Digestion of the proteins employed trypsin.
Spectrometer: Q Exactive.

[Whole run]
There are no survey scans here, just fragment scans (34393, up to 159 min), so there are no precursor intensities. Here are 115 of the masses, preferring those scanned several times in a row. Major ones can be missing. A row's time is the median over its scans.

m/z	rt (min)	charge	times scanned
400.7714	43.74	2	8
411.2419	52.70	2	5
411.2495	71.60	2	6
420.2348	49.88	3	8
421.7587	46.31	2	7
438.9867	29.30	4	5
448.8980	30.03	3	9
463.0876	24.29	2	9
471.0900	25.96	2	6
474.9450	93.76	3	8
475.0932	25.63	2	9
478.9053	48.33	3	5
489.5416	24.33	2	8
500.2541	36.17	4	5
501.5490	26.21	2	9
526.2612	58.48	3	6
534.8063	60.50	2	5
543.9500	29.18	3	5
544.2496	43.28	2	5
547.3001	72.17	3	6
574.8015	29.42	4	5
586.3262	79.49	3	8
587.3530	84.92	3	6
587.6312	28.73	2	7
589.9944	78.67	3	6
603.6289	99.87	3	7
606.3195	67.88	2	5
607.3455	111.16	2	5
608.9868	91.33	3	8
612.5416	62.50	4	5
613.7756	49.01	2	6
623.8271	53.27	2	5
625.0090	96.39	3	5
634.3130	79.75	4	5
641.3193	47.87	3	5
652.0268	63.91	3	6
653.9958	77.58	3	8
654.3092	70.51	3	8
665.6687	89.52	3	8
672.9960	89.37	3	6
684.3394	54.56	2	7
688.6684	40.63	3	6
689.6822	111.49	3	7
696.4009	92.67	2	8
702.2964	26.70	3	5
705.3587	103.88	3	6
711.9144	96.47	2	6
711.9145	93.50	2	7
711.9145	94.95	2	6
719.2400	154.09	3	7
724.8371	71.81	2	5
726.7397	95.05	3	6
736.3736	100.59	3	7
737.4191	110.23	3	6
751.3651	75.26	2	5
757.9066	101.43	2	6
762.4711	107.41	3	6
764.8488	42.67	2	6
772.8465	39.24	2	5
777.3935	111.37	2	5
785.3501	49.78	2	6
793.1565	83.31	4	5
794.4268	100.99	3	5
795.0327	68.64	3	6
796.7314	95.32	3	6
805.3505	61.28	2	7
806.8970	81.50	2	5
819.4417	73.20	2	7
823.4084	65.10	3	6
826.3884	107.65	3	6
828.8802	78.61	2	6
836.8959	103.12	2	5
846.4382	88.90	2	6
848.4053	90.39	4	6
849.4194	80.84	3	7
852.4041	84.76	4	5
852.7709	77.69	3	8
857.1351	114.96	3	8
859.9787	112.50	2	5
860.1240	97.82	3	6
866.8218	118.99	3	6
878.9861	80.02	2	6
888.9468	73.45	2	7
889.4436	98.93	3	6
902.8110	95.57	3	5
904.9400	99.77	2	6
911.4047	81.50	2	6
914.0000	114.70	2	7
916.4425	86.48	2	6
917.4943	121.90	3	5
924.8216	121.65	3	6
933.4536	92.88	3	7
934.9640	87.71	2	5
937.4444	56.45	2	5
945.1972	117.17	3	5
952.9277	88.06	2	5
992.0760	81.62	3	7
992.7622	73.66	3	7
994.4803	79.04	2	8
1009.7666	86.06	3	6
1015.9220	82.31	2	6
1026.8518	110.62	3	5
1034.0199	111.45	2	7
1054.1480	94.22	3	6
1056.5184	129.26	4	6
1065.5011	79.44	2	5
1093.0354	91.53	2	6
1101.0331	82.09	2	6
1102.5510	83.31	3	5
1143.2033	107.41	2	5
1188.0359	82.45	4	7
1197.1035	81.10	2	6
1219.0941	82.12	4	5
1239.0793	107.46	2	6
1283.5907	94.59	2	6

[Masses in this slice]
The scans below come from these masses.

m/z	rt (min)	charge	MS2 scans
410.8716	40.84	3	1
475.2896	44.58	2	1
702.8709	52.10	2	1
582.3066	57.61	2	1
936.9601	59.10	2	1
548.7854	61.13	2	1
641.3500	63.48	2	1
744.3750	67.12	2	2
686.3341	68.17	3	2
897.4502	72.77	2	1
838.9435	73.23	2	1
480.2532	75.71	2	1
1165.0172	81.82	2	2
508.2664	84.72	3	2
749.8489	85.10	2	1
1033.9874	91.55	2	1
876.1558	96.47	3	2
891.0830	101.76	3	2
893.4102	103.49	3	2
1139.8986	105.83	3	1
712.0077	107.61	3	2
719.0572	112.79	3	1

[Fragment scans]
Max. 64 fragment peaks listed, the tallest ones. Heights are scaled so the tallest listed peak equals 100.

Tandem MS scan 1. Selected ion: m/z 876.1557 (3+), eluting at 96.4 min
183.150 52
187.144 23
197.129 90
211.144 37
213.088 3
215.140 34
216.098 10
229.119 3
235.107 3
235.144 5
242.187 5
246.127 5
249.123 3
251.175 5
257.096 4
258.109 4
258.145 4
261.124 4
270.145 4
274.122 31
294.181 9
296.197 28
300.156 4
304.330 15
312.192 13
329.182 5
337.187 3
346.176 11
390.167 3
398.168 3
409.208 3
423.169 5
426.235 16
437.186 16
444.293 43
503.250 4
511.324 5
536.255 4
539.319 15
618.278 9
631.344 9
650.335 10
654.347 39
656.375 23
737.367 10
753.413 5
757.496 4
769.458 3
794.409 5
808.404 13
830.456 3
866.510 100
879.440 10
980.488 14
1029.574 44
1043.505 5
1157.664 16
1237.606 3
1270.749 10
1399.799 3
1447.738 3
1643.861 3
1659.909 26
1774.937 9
Ranked matches: unassigned

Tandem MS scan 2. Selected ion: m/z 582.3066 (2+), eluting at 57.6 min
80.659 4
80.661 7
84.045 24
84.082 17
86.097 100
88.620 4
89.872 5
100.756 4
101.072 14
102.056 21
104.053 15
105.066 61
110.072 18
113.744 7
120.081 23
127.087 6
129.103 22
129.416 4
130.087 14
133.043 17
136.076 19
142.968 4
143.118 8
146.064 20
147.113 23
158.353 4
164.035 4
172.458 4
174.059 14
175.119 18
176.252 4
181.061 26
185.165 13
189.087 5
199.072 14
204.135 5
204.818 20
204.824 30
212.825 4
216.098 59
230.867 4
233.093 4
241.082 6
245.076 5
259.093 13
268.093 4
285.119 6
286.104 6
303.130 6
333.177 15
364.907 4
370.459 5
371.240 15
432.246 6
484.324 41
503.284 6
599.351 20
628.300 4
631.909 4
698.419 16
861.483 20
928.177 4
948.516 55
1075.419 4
Ranked matches:
1) SQSYVDLPVR, probability 0.99
Peak identities: 84.045 -> imm(Q-NH3); 86.097 -> imm(L/I); 101.072 -> imm(Q); 136.076 -> imm(Y); 175.119 -> y1; 199.072 -> b2-NH3; 216.098 -> b2; 285.119 -> b3-H2O; 286.104 -> b3-NH3; 303.130 -> b3; 371.240 -> y3; 484.324 -> y4; 599.351 -> y5; 698.419 -> y6; 861.483 -> y7; 948.516 -> y8

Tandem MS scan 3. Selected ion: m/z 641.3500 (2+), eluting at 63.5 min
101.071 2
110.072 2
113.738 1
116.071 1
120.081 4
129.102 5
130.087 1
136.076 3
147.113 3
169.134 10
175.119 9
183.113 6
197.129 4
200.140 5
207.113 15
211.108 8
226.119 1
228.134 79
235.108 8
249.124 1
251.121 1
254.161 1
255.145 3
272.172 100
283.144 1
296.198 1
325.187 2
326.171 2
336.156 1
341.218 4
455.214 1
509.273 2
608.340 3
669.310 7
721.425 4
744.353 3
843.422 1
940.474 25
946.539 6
Ranked matches:
1) SFTPQLVQAYK, probability 0.90
Peak identities: 101.071 -> imm(Q); 120.081 -> imm(F); 129.102 -> y1-H2O; 130.087 -> y1-NH3; 136.076 -> imm(Y); 147.113 -> y1; 207.113 -> a2; 235.108 -> b2; 336.156 -> b3; 509.273 -> y4; 608.340 -> y5; 721.425 -> y6; 946.539 -> y8
Probably co-isolated: LNIPVEEVDPR, charge 2, m/z 640.85; its peaks: 175.119 -> y1; 228.134 -> b2; 272.172 -> y2; 341.218 -> b3; 744.353 -> y6; 843.422 -> y7; 940.474 -> y8

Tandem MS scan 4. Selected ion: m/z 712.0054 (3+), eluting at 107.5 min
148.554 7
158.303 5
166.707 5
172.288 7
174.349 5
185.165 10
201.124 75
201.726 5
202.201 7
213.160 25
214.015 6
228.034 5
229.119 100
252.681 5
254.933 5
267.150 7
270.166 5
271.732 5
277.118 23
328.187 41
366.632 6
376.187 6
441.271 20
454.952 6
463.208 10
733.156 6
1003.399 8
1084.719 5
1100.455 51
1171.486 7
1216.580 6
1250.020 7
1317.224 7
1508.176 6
Ranked matches:
1) DLVLVEFFAPWC[+57.0215]GHC[+57.0215]QR, probability 0.90
Peak identities: 185.165 -> int(LV-CO); 201.124 -> a2; 213.160 -> int(LV); 229.119 -> b2; 277.118 -> int(EF); 328.187 -> b3; 376.187 -> int(VEF); 441.271 -> b4; 463.208 -> y3; 1003.399 -> y7; 1100.455 -> y8; 1171.486 -> y9

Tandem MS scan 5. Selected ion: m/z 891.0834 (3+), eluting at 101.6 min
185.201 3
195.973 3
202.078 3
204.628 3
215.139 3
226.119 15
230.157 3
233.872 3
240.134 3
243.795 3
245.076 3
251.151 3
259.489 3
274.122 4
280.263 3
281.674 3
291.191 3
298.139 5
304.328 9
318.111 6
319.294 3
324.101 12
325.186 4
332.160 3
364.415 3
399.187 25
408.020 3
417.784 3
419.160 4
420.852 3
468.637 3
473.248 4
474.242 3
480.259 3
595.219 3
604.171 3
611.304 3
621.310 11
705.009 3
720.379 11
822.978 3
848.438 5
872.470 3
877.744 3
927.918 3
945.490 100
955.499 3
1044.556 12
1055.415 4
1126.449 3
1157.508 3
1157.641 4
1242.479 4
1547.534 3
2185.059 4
Ranked matches:
1) YC[+57.0215]VGDEVTMADLC[+57.0215]LVPQVFNANR, probability 0.99
Peak identities: 226.119 -> int(PQ); 245.076 -> int(DE); 274.122 -> int(LC[+57.0215]); 318.111 -> int(MAD); 324.101 -> b2; 325.186 -> int(VPQ); 419.160 -> int(TMAD); 473.248 -> y8(2+); 474.242 -> y4; 595.219 -> b5; 621.310 -> y5; 720.379 -> y6; 848.438 -> y7; 945.490 -> y8; 1044.556 -> y9; 1055.415 -> b9; 1126.449 -> b10; 1157.641 -> y10

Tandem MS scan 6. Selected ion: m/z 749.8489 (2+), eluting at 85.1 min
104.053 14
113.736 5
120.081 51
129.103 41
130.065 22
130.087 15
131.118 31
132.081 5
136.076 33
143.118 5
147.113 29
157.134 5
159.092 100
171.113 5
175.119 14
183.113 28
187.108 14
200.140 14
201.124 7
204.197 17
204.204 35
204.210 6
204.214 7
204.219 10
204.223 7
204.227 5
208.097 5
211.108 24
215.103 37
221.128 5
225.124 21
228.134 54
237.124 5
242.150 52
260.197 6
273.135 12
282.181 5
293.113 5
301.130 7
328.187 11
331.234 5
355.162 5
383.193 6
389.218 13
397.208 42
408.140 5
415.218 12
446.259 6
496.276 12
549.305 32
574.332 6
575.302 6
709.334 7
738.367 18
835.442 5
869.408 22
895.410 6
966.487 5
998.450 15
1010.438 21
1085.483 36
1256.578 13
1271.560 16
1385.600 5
Ranked matches:
1) LNWSEMYEDAIK, probability 0.99
Peak identities: 104.053 -> imm(M); 129.103 -> y1-H2O; 130.087 -> y1-NH3; 136.076 -> imm(Y); 147.113 -> y1; 159.092 -> imm(W); 200.140 -> a2; 211.108 -> b2-NH3; 228.134 -> b2; 260.197 -> y2; 331.234 -> y3; 408.140 -> int(YED); 446.259 -> y4; 575.302 -> y5; 738.367 -> y6; 869.408 -> y7; 998.450 -> y8; 1085.483 -> y9; 1271.560 -> y10; 1385.600 -> y11

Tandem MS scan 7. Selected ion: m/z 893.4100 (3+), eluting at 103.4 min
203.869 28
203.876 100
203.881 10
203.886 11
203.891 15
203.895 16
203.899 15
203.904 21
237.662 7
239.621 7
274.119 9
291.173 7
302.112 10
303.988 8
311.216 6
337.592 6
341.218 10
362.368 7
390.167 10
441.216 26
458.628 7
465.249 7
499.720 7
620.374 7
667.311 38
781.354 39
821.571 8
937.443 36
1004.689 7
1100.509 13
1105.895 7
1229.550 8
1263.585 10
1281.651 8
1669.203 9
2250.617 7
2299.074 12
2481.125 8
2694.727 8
Ranked matches:
1) TPFFENLEGIDWEYGVNPEYMK, probability 0.90
Peak identities: 390.167 -> int(PEY); 441.216 -> y3; 667.311 -> y5; 781.354 -> y6; 937.443 -> y8; 1100.509 -> y9; 1229.550 -> y10; 1263.585 -> b11

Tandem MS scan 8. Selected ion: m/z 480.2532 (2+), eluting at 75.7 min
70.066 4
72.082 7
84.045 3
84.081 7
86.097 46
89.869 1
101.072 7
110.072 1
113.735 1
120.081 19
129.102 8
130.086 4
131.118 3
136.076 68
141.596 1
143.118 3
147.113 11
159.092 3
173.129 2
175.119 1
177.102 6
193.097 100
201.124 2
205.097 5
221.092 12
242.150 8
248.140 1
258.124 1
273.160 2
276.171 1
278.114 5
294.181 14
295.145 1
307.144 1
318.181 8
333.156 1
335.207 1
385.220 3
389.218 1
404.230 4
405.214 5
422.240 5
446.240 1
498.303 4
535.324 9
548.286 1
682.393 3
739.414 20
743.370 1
Ranked matches:
1) GYGFLQFK, probability 0.99
Peak identities: 84.045 -> imm(Q-NH3); 84.081 -> imm(K-NH3); 86.097 -> imm(L/I); 101.072 -> imm(Q); 120.081 -> imm(F); 129.102 -> y1-H2O; 130.086 -> y1-NH3; 136.076 -> imm(Y); 147.113 -> y1; 177.102 -> int(GF-CO); 193.097 -> a2; 205.097 -> int(GF); 221.092 -> b2; 242.150 -> int(LQ); 276.171 -> y2-H2O; 278.114 -> b3; 294.181 -> y2; 318.181 -> int(GFL); 389.218 -> int(FLQ); 404.230 -> y3-H2O; 405.214 -> y3-NH3; 422.240 -> y3; 446.240 -> int(GFLQ); 535.324 -> y4; 682.393 -> y5; 739.414 -> y6

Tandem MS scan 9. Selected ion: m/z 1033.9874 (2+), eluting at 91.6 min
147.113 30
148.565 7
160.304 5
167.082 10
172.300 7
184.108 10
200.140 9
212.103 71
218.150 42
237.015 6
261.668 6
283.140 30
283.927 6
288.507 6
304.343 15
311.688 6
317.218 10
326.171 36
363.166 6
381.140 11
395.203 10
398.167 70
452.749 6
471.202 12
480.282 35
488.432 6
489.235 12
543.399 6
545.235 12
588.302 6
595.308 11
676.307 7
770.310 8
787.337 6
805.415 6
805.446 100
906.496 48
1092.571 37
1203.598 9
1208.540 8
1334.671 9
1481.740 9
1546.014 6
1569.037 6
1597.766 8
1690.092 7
Ranked matches:
1) GMPNADFNQWTPLDYVAK, probability 0.99
Peak identities: 147.113 -> y1; 184.108 -> int(PN-CO); 200.140 -> y2-H2O; 212.103 -> int(PN); 218.150 -> y2; 283.140 -> int(PNA); 317.218 -> y3; 326.171 -> int(PLD); 398.167 -> int(PNAD); 471.202 -> b5; 480.282 -> y4; 489.235 -> int(PLDY); 545.235 -> int(PNADF); 588.302 -> int(PLDYV); 595.308 -> y5; 805.446 -> y7; 906.496 -> y8; 1092.571 -> y9; 1203.598 -> y10-NH3; 1334.671 -> y11; 1481.740 -> y12

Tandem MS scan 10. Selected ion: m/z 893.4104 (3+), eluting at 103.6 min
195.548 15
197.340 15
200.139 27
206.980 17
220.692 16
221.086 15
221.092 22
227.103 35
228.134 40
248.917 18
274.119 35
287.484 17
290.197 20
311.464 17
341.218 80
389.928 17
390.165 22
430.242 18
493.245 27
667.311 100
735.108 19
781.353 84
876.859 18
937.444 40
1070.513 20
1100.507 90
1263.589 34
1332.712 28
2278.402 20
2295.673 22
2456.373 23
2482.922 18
The same precursor as scan 7 and at about the same time. The peaks in common include that scan's b11, y5, y6, y8 and y9.
Ranked matches:
1) TPFFENLEGIDWEYGVNPEYMK, probability 0.90
Peak identities: 390.165 -> int(PEY); 493.245 -> b4; 667.311 -> y5; 781.353 -> y6; 937.444 -> y8; 1100.507 -> y9; 1263.589 -> b11

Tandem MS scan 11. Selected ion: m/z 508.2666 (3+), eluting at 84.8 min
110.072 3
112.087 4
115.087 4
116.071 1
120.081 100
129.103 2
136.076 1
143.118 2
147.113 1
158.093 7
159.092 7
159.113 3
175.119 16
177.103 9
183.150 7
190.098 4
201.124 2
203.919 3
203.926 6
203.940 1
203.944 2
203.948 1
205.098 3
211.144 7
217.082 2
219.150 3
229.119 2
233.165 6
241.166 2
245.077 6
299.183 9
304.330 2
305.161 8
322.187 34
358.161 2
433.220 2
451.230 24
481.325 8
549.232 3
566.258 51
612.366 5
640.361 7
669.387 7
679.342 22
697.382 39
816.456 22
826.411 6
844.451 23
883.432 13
Ranked matches:
1) AARPLMGFIDEFR, probability 0.99
Peak identities: 112.087 -> imm(R-NH3); 115.087 -> a2; 120.081 -> imm(F); 158.093 -> y1-NH3; 175.119 -> y1; 177.103 -> int(GF-CO); 183.150 -> int(PL-CO); 201.124 -> int(ID-CO); 205.098 -> int(GF); 211.144 -> int(PL); 217.082 -> int(DE-CO); 229.119 -> int(ID); 245.077 -> int(DE); 299.183 -> b3; 305.161 -> y2-NH3; 322.187 -> y2; 358.161 -> int(IDE); 433.220 -> y3-H2O; 451.230 -> y3; 549.232 -> y4-NH3; 566.258 -> y4; 612.366 -> a6; 640.361 -> b6; 669.387 -> a7; 679.342 -> y5; 697.382 -> b7; 816.456 -> a8; 826.411 -> y6; 844.451 -> b8; 883.432 -> y7

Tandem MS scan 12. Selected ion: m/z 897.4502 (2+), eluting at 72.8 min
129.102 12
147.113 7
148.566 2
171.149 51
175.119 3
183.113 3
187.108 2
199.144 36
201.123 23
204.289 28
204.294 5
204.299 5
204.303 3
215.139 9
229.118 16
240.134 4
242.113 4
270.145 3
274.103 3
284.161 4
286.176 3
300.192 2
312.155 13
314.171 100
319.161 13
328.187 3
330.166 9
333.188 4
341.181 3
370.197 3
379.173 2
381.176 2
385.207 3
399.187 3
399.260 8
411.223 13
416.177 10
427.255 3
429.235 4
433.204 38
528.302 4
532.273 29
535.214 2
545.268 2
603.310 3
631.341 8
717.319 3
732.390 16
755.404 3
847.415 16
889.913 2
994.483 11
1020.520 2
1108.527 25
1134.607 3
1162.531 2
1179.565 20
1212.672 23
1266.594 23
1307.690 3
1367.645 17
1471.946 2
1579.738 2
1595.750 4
Ranked matches:
1) VVDLTSANFDTVVNGDK, probability 0.99
Peak identities: 129.102 -> y1-H2O; 147.113 -> y1; 171.149 -> a2; 183.113 -> int(TV-H2O); 199.144 -> b2; 201.123 -> int(TV); 215.139 -> int(LT); 229.118 -> int(DL); 286.176 -> a3; 300.192 -> int(TVV); 312.155 -> int(DLT-H2O); 314.171 -> b3; 319.161 -> y3; 328.187 -> int(VDL); 330.166 -> int(DLT); 399.260 -> a4; 416.177 -> y4-NH3; 427.255 -> b4; 429.235 -> int(VDLT); 433.204 -> y4; 528.302 -> b5; 532.273 -> y5; 631.341 -> y6; 732.390 -> y7; 847.415 -> y8; 994.483 -> y9; 1108.527 -> y10; 1162.531 -> y11-NH3; 1179.565 -> y11; 1266.594 -> y12; 1367.645 -> y13; 1595.750 -> y15

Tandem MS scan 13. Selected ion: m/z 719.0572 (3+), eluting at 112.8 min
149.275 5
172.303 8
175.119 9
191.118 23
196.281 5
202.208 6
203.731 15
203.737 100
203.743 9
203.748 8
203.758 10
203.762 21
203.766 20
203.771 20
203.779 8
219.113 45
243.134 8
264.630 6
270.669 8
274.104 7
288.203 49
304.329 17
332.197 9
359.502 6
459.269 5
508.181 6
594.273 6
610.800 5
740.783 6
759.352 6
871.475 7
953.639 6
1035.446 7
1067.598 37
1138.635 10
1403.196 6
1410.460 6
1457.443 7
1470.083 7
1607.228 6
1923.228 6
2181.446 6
Ranked matches:
1) FALEGLSEGLAPVLAHFN[+0.9840]IR, probability 0.90
Peak identities: 175.119 -> y1; 191.118 -> a2; 219.113 -> b2; 274.104 -> int(SEG); 288.203 -> y2; 332.197 -> b3; 871.475 -> y7; 1067.598 -> y9; 1138.635 -> y10

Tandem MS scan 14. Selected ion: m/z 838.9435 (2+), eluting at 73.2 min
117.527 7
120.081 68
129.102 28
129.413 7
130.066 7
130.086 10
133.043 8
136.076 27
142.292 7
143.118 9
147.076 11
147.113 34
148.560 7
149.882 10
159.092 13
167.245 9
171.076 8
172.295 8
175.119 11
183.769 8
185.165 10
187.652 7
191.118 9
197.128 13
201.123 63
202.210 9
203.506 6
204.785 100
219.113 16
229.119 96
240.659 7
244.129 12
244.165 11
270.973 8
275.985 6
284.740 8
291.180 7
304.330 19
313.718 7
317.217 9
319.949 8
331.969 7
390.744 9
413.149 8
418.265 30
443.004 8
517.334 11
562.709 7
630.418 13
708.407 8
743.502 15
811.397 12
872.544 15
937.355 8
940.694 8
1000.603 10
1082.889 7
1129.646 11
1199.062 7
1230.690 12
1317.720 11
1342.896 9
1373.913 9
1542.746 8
Ranked matches:
1) VEMSTEQEILVTGIK, probability 0.99
Peak identities: 129.102 -> y1-H2O; 130.086 -> y1-NH3; 147.113 -> y1; 201.123 -> a2; 229.119 -> b2; 317.217 -> y3; 418.265 -> y4; 517.334 -> y5; 630.418 -> y6; 743.502 -> y7; 872.544 -> y8; 1000.603 -> y9; 1129.646 -> y10; 1230.690 -> y11; 1317.720 -> y12

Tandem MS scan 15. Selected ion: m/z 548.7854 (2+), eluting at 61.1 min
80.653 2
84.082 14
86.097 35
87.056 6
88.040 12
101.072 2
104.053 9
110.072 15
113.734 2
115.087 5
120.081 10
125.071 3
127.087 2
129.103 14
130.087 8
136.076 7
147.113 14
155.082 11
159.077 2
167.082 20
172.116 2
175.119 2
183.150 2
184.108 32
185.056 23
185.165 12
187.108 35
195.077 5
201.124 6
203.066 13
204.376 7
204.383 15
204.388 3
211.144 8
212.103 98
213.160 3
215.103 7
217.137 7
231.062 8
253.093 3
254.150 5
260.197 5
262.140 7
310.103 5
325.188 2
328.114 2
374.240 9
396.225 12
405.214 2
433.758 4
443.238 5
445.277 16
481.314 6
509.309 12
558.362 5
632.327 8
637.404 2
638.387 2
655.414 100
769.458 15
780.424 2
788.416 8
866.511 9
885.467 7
Ranked matches:
1) DDPNPLANLK, probability 0.99
Peak identities: 84.082 -> imm(K-NH3); 86.097 -> imm(L/I); 87.056 -> imm(N); 88.040 -> a1; 129.103 -> y1-H2O; 130.087 -> y1-NH3; 147.113 -> y1; 203.066 -> a2; 231.062 -> b2; 260.197 -> y2; 310.103 -> b3-H2O; 325.188 -> int(NPL); 328.114 -> b3; 374.240 -> y3; 396.225 -> int(NPLA); 433.758 -> y8(2+); 445.277 -> y4; 509.309 -> int(PLANL); 558.362 -> y5; 638.387 -> y6-NH3; 655.414 -> y6; 769.458 -> y7; 866.511 -> y8

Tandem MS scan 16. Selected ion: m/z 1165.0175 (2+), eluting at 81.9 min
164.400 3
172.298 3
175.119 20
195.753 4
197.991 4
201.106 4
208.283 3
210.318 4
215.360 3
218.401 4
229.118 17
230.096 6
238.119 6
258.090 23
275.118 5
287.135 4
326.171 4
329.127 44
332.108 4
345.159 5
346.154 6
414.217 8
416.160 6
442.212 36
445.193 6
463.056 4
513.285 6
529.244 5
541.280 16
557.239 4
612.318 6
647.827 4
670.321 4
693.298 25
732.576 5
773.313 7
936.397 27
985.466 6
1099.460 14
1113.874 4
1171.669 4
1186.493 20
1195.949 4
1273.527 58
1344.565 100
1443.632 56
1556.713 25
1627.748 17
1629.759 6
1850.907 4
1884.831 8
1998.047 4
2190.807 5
Ranked matches:
1) LDESPC[+57.0215]ALVASSYGWSGNMER, probability 0.99
Peak identities: 175.119 -> y1; 229.118 -> b2; 230.096 -> int(PC[+57.0215]-CO); 258.090 -> int(PC[+57.0215]); 287.135 -> y2-NH3; 329.127 -> int(PC[+57.0215]A); 332.108 -> int(DES); 345.159 -> int(C[+57.0215]AL); 416.160 -> int(SPC[+57.0215]A); 442.212 -> int(PC[+57.0215]AL); 445.193 -> b4; 541.280 -> int(PC[+57.0215]ALV); 612.318 -> int(PC[+57.0215]ALVA); 693.298 -> y6; 773.313 -> b7; 936.397 -> y8; 985.466 -> b9; 1099.460 -> y9; 1186.493 -> y10; 1273.527 -> y11; 1344.565 -> y12; 1443.632 -> y13; 1556.713 -> y14; 1627.748 -> y15; 1884.831 -> y17

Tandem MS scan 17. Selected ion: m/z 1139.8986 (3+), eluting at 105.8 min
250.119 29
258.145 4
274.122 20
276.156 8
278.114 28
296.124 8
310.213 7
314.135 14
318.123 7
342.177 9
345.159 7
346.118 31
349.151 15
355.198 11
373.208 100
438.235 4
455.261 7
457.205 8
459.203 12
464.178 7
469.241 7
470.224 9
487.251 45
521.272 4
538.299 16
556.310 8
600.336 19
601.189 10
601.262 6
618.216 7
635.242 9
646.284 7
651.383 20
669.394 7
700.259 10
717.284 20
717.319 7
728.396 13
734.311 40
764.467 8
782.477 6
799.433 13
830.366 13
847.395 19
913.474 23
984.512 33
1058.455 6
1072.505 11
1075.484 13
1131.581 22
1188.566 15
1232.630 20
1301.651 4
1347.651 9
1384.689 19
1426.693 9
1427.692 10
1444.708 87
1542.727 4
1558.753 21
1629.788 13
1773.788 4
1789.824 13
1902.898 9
Ranked matches:
1) NYADGNVIGGNILTIIC[+57.0215]ANPDTFANAQLNPEK, probability 0.99
Peak identities: 250.119 -> a2; 258.145 -> y2-H2O; 274.122 -> int(IC[+57.0215]); 276.156 -> y2; 278.114 -> b2; 296.124 -> int(PDT-H2O); 314.135 -> int(PDT); 342.177 -> int(IGGN); 345.159 -> int(IC[+57.0215]A); 346.118 -> int(C[+57.0215]AN); 349.151 -> b3; 355.198 -> y3-H2O; 373.208 -> y3; 459.203 -> int(IC[+57.0215]AN); 464.178 -> b4; 469.241 -> y4-H2O; 470.224 -> y4-NH3; 487.251 -> y4; 600.336 -> y5; 618.216 -> b6-NH3; 635.242 -> b6; 646.284 -> int(PDTFAN); 717.284 -> b7-NH3; 728.396 -> y6; 734.311 -> b7; 799.433 -> y7; 830.366 -> b8-NH3; 847.395 -> b8; 913.474 -> y8; 984.512 -> y9; 1058.455 -> b11-NH3; 1075.484 -> b11; 1131.581 -> y10; 1188.566 -> b12; 1232.630 -> y11; 1301.651 -> b13; 1347.651 -> y12; 1384.689 -> b14-H2O; 1426.693 -> y13-H2O; 1427.692 -> y13-NH3; 1444.708 -> y13; 1558.753 -> y14; 1629.788 -> y15; 1789.824 -> y16; 1902.898 -> y17

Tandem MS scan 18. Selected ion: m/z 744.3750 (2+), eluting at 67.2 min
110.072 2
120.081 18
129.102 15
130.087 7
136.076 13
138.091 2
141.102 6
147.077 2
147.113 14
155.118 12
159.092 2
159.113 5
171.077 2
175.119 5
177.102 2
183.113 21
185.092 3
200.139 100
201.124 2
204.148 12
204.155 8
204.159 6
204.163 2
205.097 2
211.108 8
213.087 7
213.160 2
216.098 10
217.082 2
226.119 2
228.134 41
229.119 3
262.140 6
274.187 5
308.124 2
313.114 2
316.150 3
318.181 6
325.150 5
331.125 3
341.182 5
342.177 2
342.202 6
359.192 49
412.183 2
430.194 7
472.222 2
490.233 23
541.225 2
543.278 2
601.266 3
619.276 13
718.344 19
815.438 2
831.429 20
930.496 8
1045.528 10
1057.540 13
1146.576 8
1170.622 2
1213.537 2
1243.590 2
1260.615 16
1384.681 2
Ranked matches:
1) NLNTDVIVEMPDK, probability 0.99
Peak identities: 129.102 -> y1-H2O; 130.087 -> y1-NH3; 147.113 -> y1; 185.092 -> int(PD-CO); 200.139 -> a2; 201.124 -> int(VE-CO); 211.108 -> b2-NH3; 213.087 -> int(PD); 213.160 -> int(VI); 216.098 -> int(NT); 217.082 -> int(TD); 228.134 -> b2; 229.119 -> int(VE); 262.140 -> y2; 313.114 -> int(NTD-H2O); 316.150 -> int(TDV); 325.150 -> b3-NH3; 331.125 -> int(NTD); 341.182 -> y3-H2O; 342.177 -> b3; 342.202 -> int(IVE); 359.192 -> y3; 430.194 -> int(NTDV); 472.222 -> y4-H2O; 490.233 -> y4; 541.225 -> b5-NH3; 601.266 -> y5-H2O; 619.276 -> y5; 718.344 -> y6; 831.429 -> y7; 930.496 -> y8; 1045.528 -> y9; 1146.576 -> y10; 1243.590 -> y11-NH3; 1260.615 -> y11

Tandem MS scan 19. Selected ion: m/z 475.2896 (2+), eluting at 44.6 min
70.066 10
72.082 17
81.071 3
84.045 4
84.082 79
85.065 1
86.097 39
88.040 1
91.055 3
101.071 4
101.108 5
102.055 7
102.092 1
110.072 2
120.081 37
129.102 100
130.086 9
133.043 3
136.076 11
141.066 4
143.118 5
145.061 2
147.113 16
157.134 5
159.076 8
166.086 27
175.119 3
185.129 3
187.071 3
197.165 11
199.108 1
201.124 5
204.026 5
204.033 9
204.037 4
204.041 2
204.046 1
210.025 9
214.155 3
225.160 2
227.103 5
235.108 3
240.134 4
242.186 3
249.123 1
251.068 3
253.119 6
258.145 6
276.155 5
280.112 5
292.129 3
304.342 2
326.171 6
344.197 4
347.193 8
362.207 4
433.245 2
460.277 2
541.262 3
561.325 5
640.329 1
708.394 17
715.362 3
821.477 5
Ranked matches:
1) KIFTLAEK, probability 0.99
Peak identities: 84.045 -> imm(E-H2O); 84.082 -> imm(K-NH3); 86.097 -> imm(L/I); 101.108 -> a1; 102.055 -> imm(E); 120.081 -> imm(F); 129.102 -> y1-H2O; 130.086 -> y1-NH3; 147.113 -> y1; 225.160 -> b2-NH3; 242.186 -> b2; 258.145 -> y2-H2O; 276.155 -> y2; 344.197 -> int(IFT-H2O); 347.193 -> y3; 362.207 -> int(IFT); 433.245 -> int(FTLA); 460.277 -> y4; 561.325 -> y5; 708.394 -> y6; 821.477 -> y7

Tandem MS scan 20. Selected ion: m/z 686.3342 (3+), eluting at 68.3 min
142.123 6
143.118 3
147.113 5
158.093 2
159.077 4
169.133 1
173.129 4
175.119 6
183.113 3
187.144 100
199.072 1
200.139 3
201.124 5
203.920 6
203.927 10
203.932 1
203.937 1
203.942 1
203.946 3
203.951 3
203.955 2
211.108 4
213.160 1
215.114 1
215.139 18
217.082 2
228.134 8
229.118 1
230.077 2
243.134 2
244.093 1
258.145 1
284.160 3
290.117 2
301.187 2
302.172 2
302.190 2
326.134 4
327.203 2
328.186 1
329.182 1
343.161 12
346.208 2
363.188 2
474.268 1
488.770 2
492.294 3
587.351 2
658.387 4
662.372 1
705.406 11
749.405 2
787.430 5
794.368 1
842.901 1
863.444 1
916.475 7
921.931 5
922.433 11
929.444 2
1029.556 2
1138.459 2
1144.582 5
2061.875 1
Ranked matches:
1) TISAMANYNDRDGGVLFGR, probability 0.90
Peak identities: 158.093 -> y1-NH3; 159.077 -> int(SA); 173.129 -> int(IS-CO); 175.119 -> y1; 183.113 -> int(IS-H2O); 187.144 -> a2; 201.124 -> int(IS); 213.160 -> int(VL); 215.114 -> y2-NH3; 215.139 -> b2; 230.077 -> int(ND); 284.160 -> b3-H2O; 290.117 -> int(SAM); 302.172 -> b3; 327.203 -> int(GGVL); 488.770 -> y9(2+); 492.294 -> y4; 705.406 -> y7; 842.901 -> y15(2+); 921.931 -> y17(2+)

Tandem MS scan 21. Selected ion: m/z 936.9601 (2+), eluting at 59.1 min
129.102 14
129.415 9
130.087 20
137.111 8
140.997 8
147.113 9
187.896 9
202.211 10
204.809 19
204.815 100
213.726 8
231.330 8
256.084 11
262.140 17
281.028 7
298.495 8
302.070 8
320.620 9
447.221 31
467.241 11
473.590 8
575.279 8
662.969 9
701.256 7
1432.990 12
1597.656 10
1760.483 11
Ranked matches:
1) FYRPTEVEYLQGGADK, probability 0.90
Peak identities: 129.102 -> y1-H2O; 130.087 -> y1-NH3; 147.113 -> y1; 262.140 -> y2; 447.221 -> y5; 467.241 -> b3; 575.279 -> y6

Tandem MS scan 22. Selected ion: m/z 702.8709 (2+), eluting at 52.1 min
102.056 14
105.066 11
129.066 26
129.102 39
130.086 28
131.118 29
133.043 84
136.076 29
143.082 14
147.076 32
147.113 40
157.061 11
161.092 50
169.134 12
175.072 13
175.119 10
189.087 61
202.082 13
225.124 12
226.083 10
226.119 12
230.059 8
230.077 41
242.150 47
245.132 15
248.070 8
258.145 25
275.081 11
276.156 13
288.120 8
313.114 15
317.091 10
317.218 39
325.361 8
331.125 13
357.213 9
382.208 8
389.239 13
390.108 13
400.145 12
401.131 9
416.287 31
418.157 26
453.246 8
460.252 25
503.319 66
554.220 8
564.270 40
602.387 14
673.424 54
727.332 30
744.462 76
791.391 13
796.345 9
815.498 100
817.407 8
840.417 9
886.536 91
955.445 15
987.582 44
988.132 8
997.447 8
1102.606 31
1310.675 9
Ranked matches:
1) TSNDTAAAAVSVGLK, probability 0.99
Peak identities: 129.102 -> y1-H2O; 130.086 -> y1-NH3; 143.082 -> int(AA); 147.113 -> y1; 161.092 -> a2; 189.087 -> b2; 202.082 -> int(SN); 230.077 -> int(ND); 242.150 -> int(AAV); 258.145 -> int(AVS); 288.120 -> int(DTA); 313.114 -> int(NDT-H2O); 317.218 -> y3; 331.125 -> int(NDT); 357.213 -> int(AVSV); 400.145 -> b4-H2O; 401.131 -> b4-NH3; 416.287 -> y4; 418.157 -> b4; 503.319 -> y5; 602.387 -> y6; 673.424 -> y7; 744.462 -> y8; 815.498 -> y9; 886.536 -> y10; 987.582 -> y11; 1102.606 -> y12

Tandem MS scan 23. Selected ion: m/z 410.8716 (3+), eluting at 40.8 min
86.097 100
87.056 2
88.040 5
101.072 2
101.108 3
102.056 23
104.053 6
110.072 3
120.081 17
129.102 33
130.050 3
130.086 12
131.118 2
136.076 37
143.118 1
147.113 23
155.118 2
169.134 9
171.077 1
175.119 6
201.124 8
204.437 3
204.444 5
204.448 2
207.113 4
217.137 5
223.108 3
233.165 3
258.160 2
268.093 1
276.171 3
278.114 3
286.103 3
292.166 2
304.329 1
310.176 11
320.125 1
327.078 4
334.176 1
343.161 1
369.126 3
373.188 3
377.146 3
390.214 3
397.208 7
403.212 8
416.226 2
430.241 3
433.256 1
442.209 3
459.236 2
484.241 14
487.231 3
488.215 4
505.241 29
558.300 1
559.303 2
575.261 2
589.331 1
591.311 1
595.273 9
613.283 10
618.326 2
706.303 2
Ranked matches:
1) KFNDLESSYK, probability 0.99
Peak identities: 86.097 -> imm(L/I); 87.056 -> imm(N); 88.040 -> imm(D); 101.108 -> a1; 102.056 -> imm(E); 120.081 -> imm(F); 129.102 -> y1-H2O; 130.086 -> y1-NH3; 136.076 -> imm(Y); 147.113 -> y1; 258.160 -> b2-H2O; 276.171 -> b2; 292.166 -> y2-H2O; 310.176 -> y2; 343.161 -> int(NDL); 373.188 -> b3-NH3; 377.146 -> int(FND); 390.214 -> b3; 397.208 -> y3; 484.241 -> y4; 487.231 -> b4-H2O; 488.215 -> b4-NH3; 505.241 -> b4; 595.273 -> y5-H2O; 613.283 -> y5; 618.326 -> b5

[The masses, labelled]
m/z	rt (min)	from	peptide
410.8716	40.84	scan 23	KFNDLESSYK
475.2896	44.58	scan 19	KIFTLAEK
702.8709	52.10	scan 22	TSNDTAAAAVSVGLK
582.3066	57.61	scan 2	SQSYVDLPVR
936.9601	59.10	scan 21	FYRPTEVEYLQGGADK
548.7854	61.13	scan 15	DDPNPLANLK
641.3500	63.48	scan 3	SFTPQLVQAYK
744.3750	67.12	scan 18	NLNTDVIVEMPDK
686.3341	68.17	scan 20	TISAMANYNDRDGGVLFGR
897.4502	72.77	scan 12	VVDLTSANFDTVVNGDK
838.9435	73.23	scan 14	VEMSTEQEILVTGIK
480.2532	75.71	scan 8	GYGFLQFK
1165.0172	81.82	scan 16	LDESPC[+57.0215]ALVASSYGWSGNMER
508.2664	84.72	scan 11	AARPLMGFIDEFR
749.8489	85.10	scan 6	LNWSEMYEDAIK
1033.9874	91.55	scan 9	GMPNADFNQWTPLDYVAK
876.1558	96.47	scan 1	unlabelled
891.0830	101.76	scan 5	YC[+57.0215]VGDEVTMADLC[+57.0215]LVPQVFNANR
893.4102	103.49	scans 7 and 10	TPFFENLEGIDWEYGVNPEYMK
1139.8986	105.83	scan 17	NYADGNVIGGNILTIIC[+57.0215]ANPDTFANAQLNPEK
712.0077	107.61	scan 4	DLVLVEFFAPWC[+57.0215]GHC[+57.0215]QR
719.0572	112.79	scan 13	FALEGLSEGLAPVLAHFN[+0.9840]IR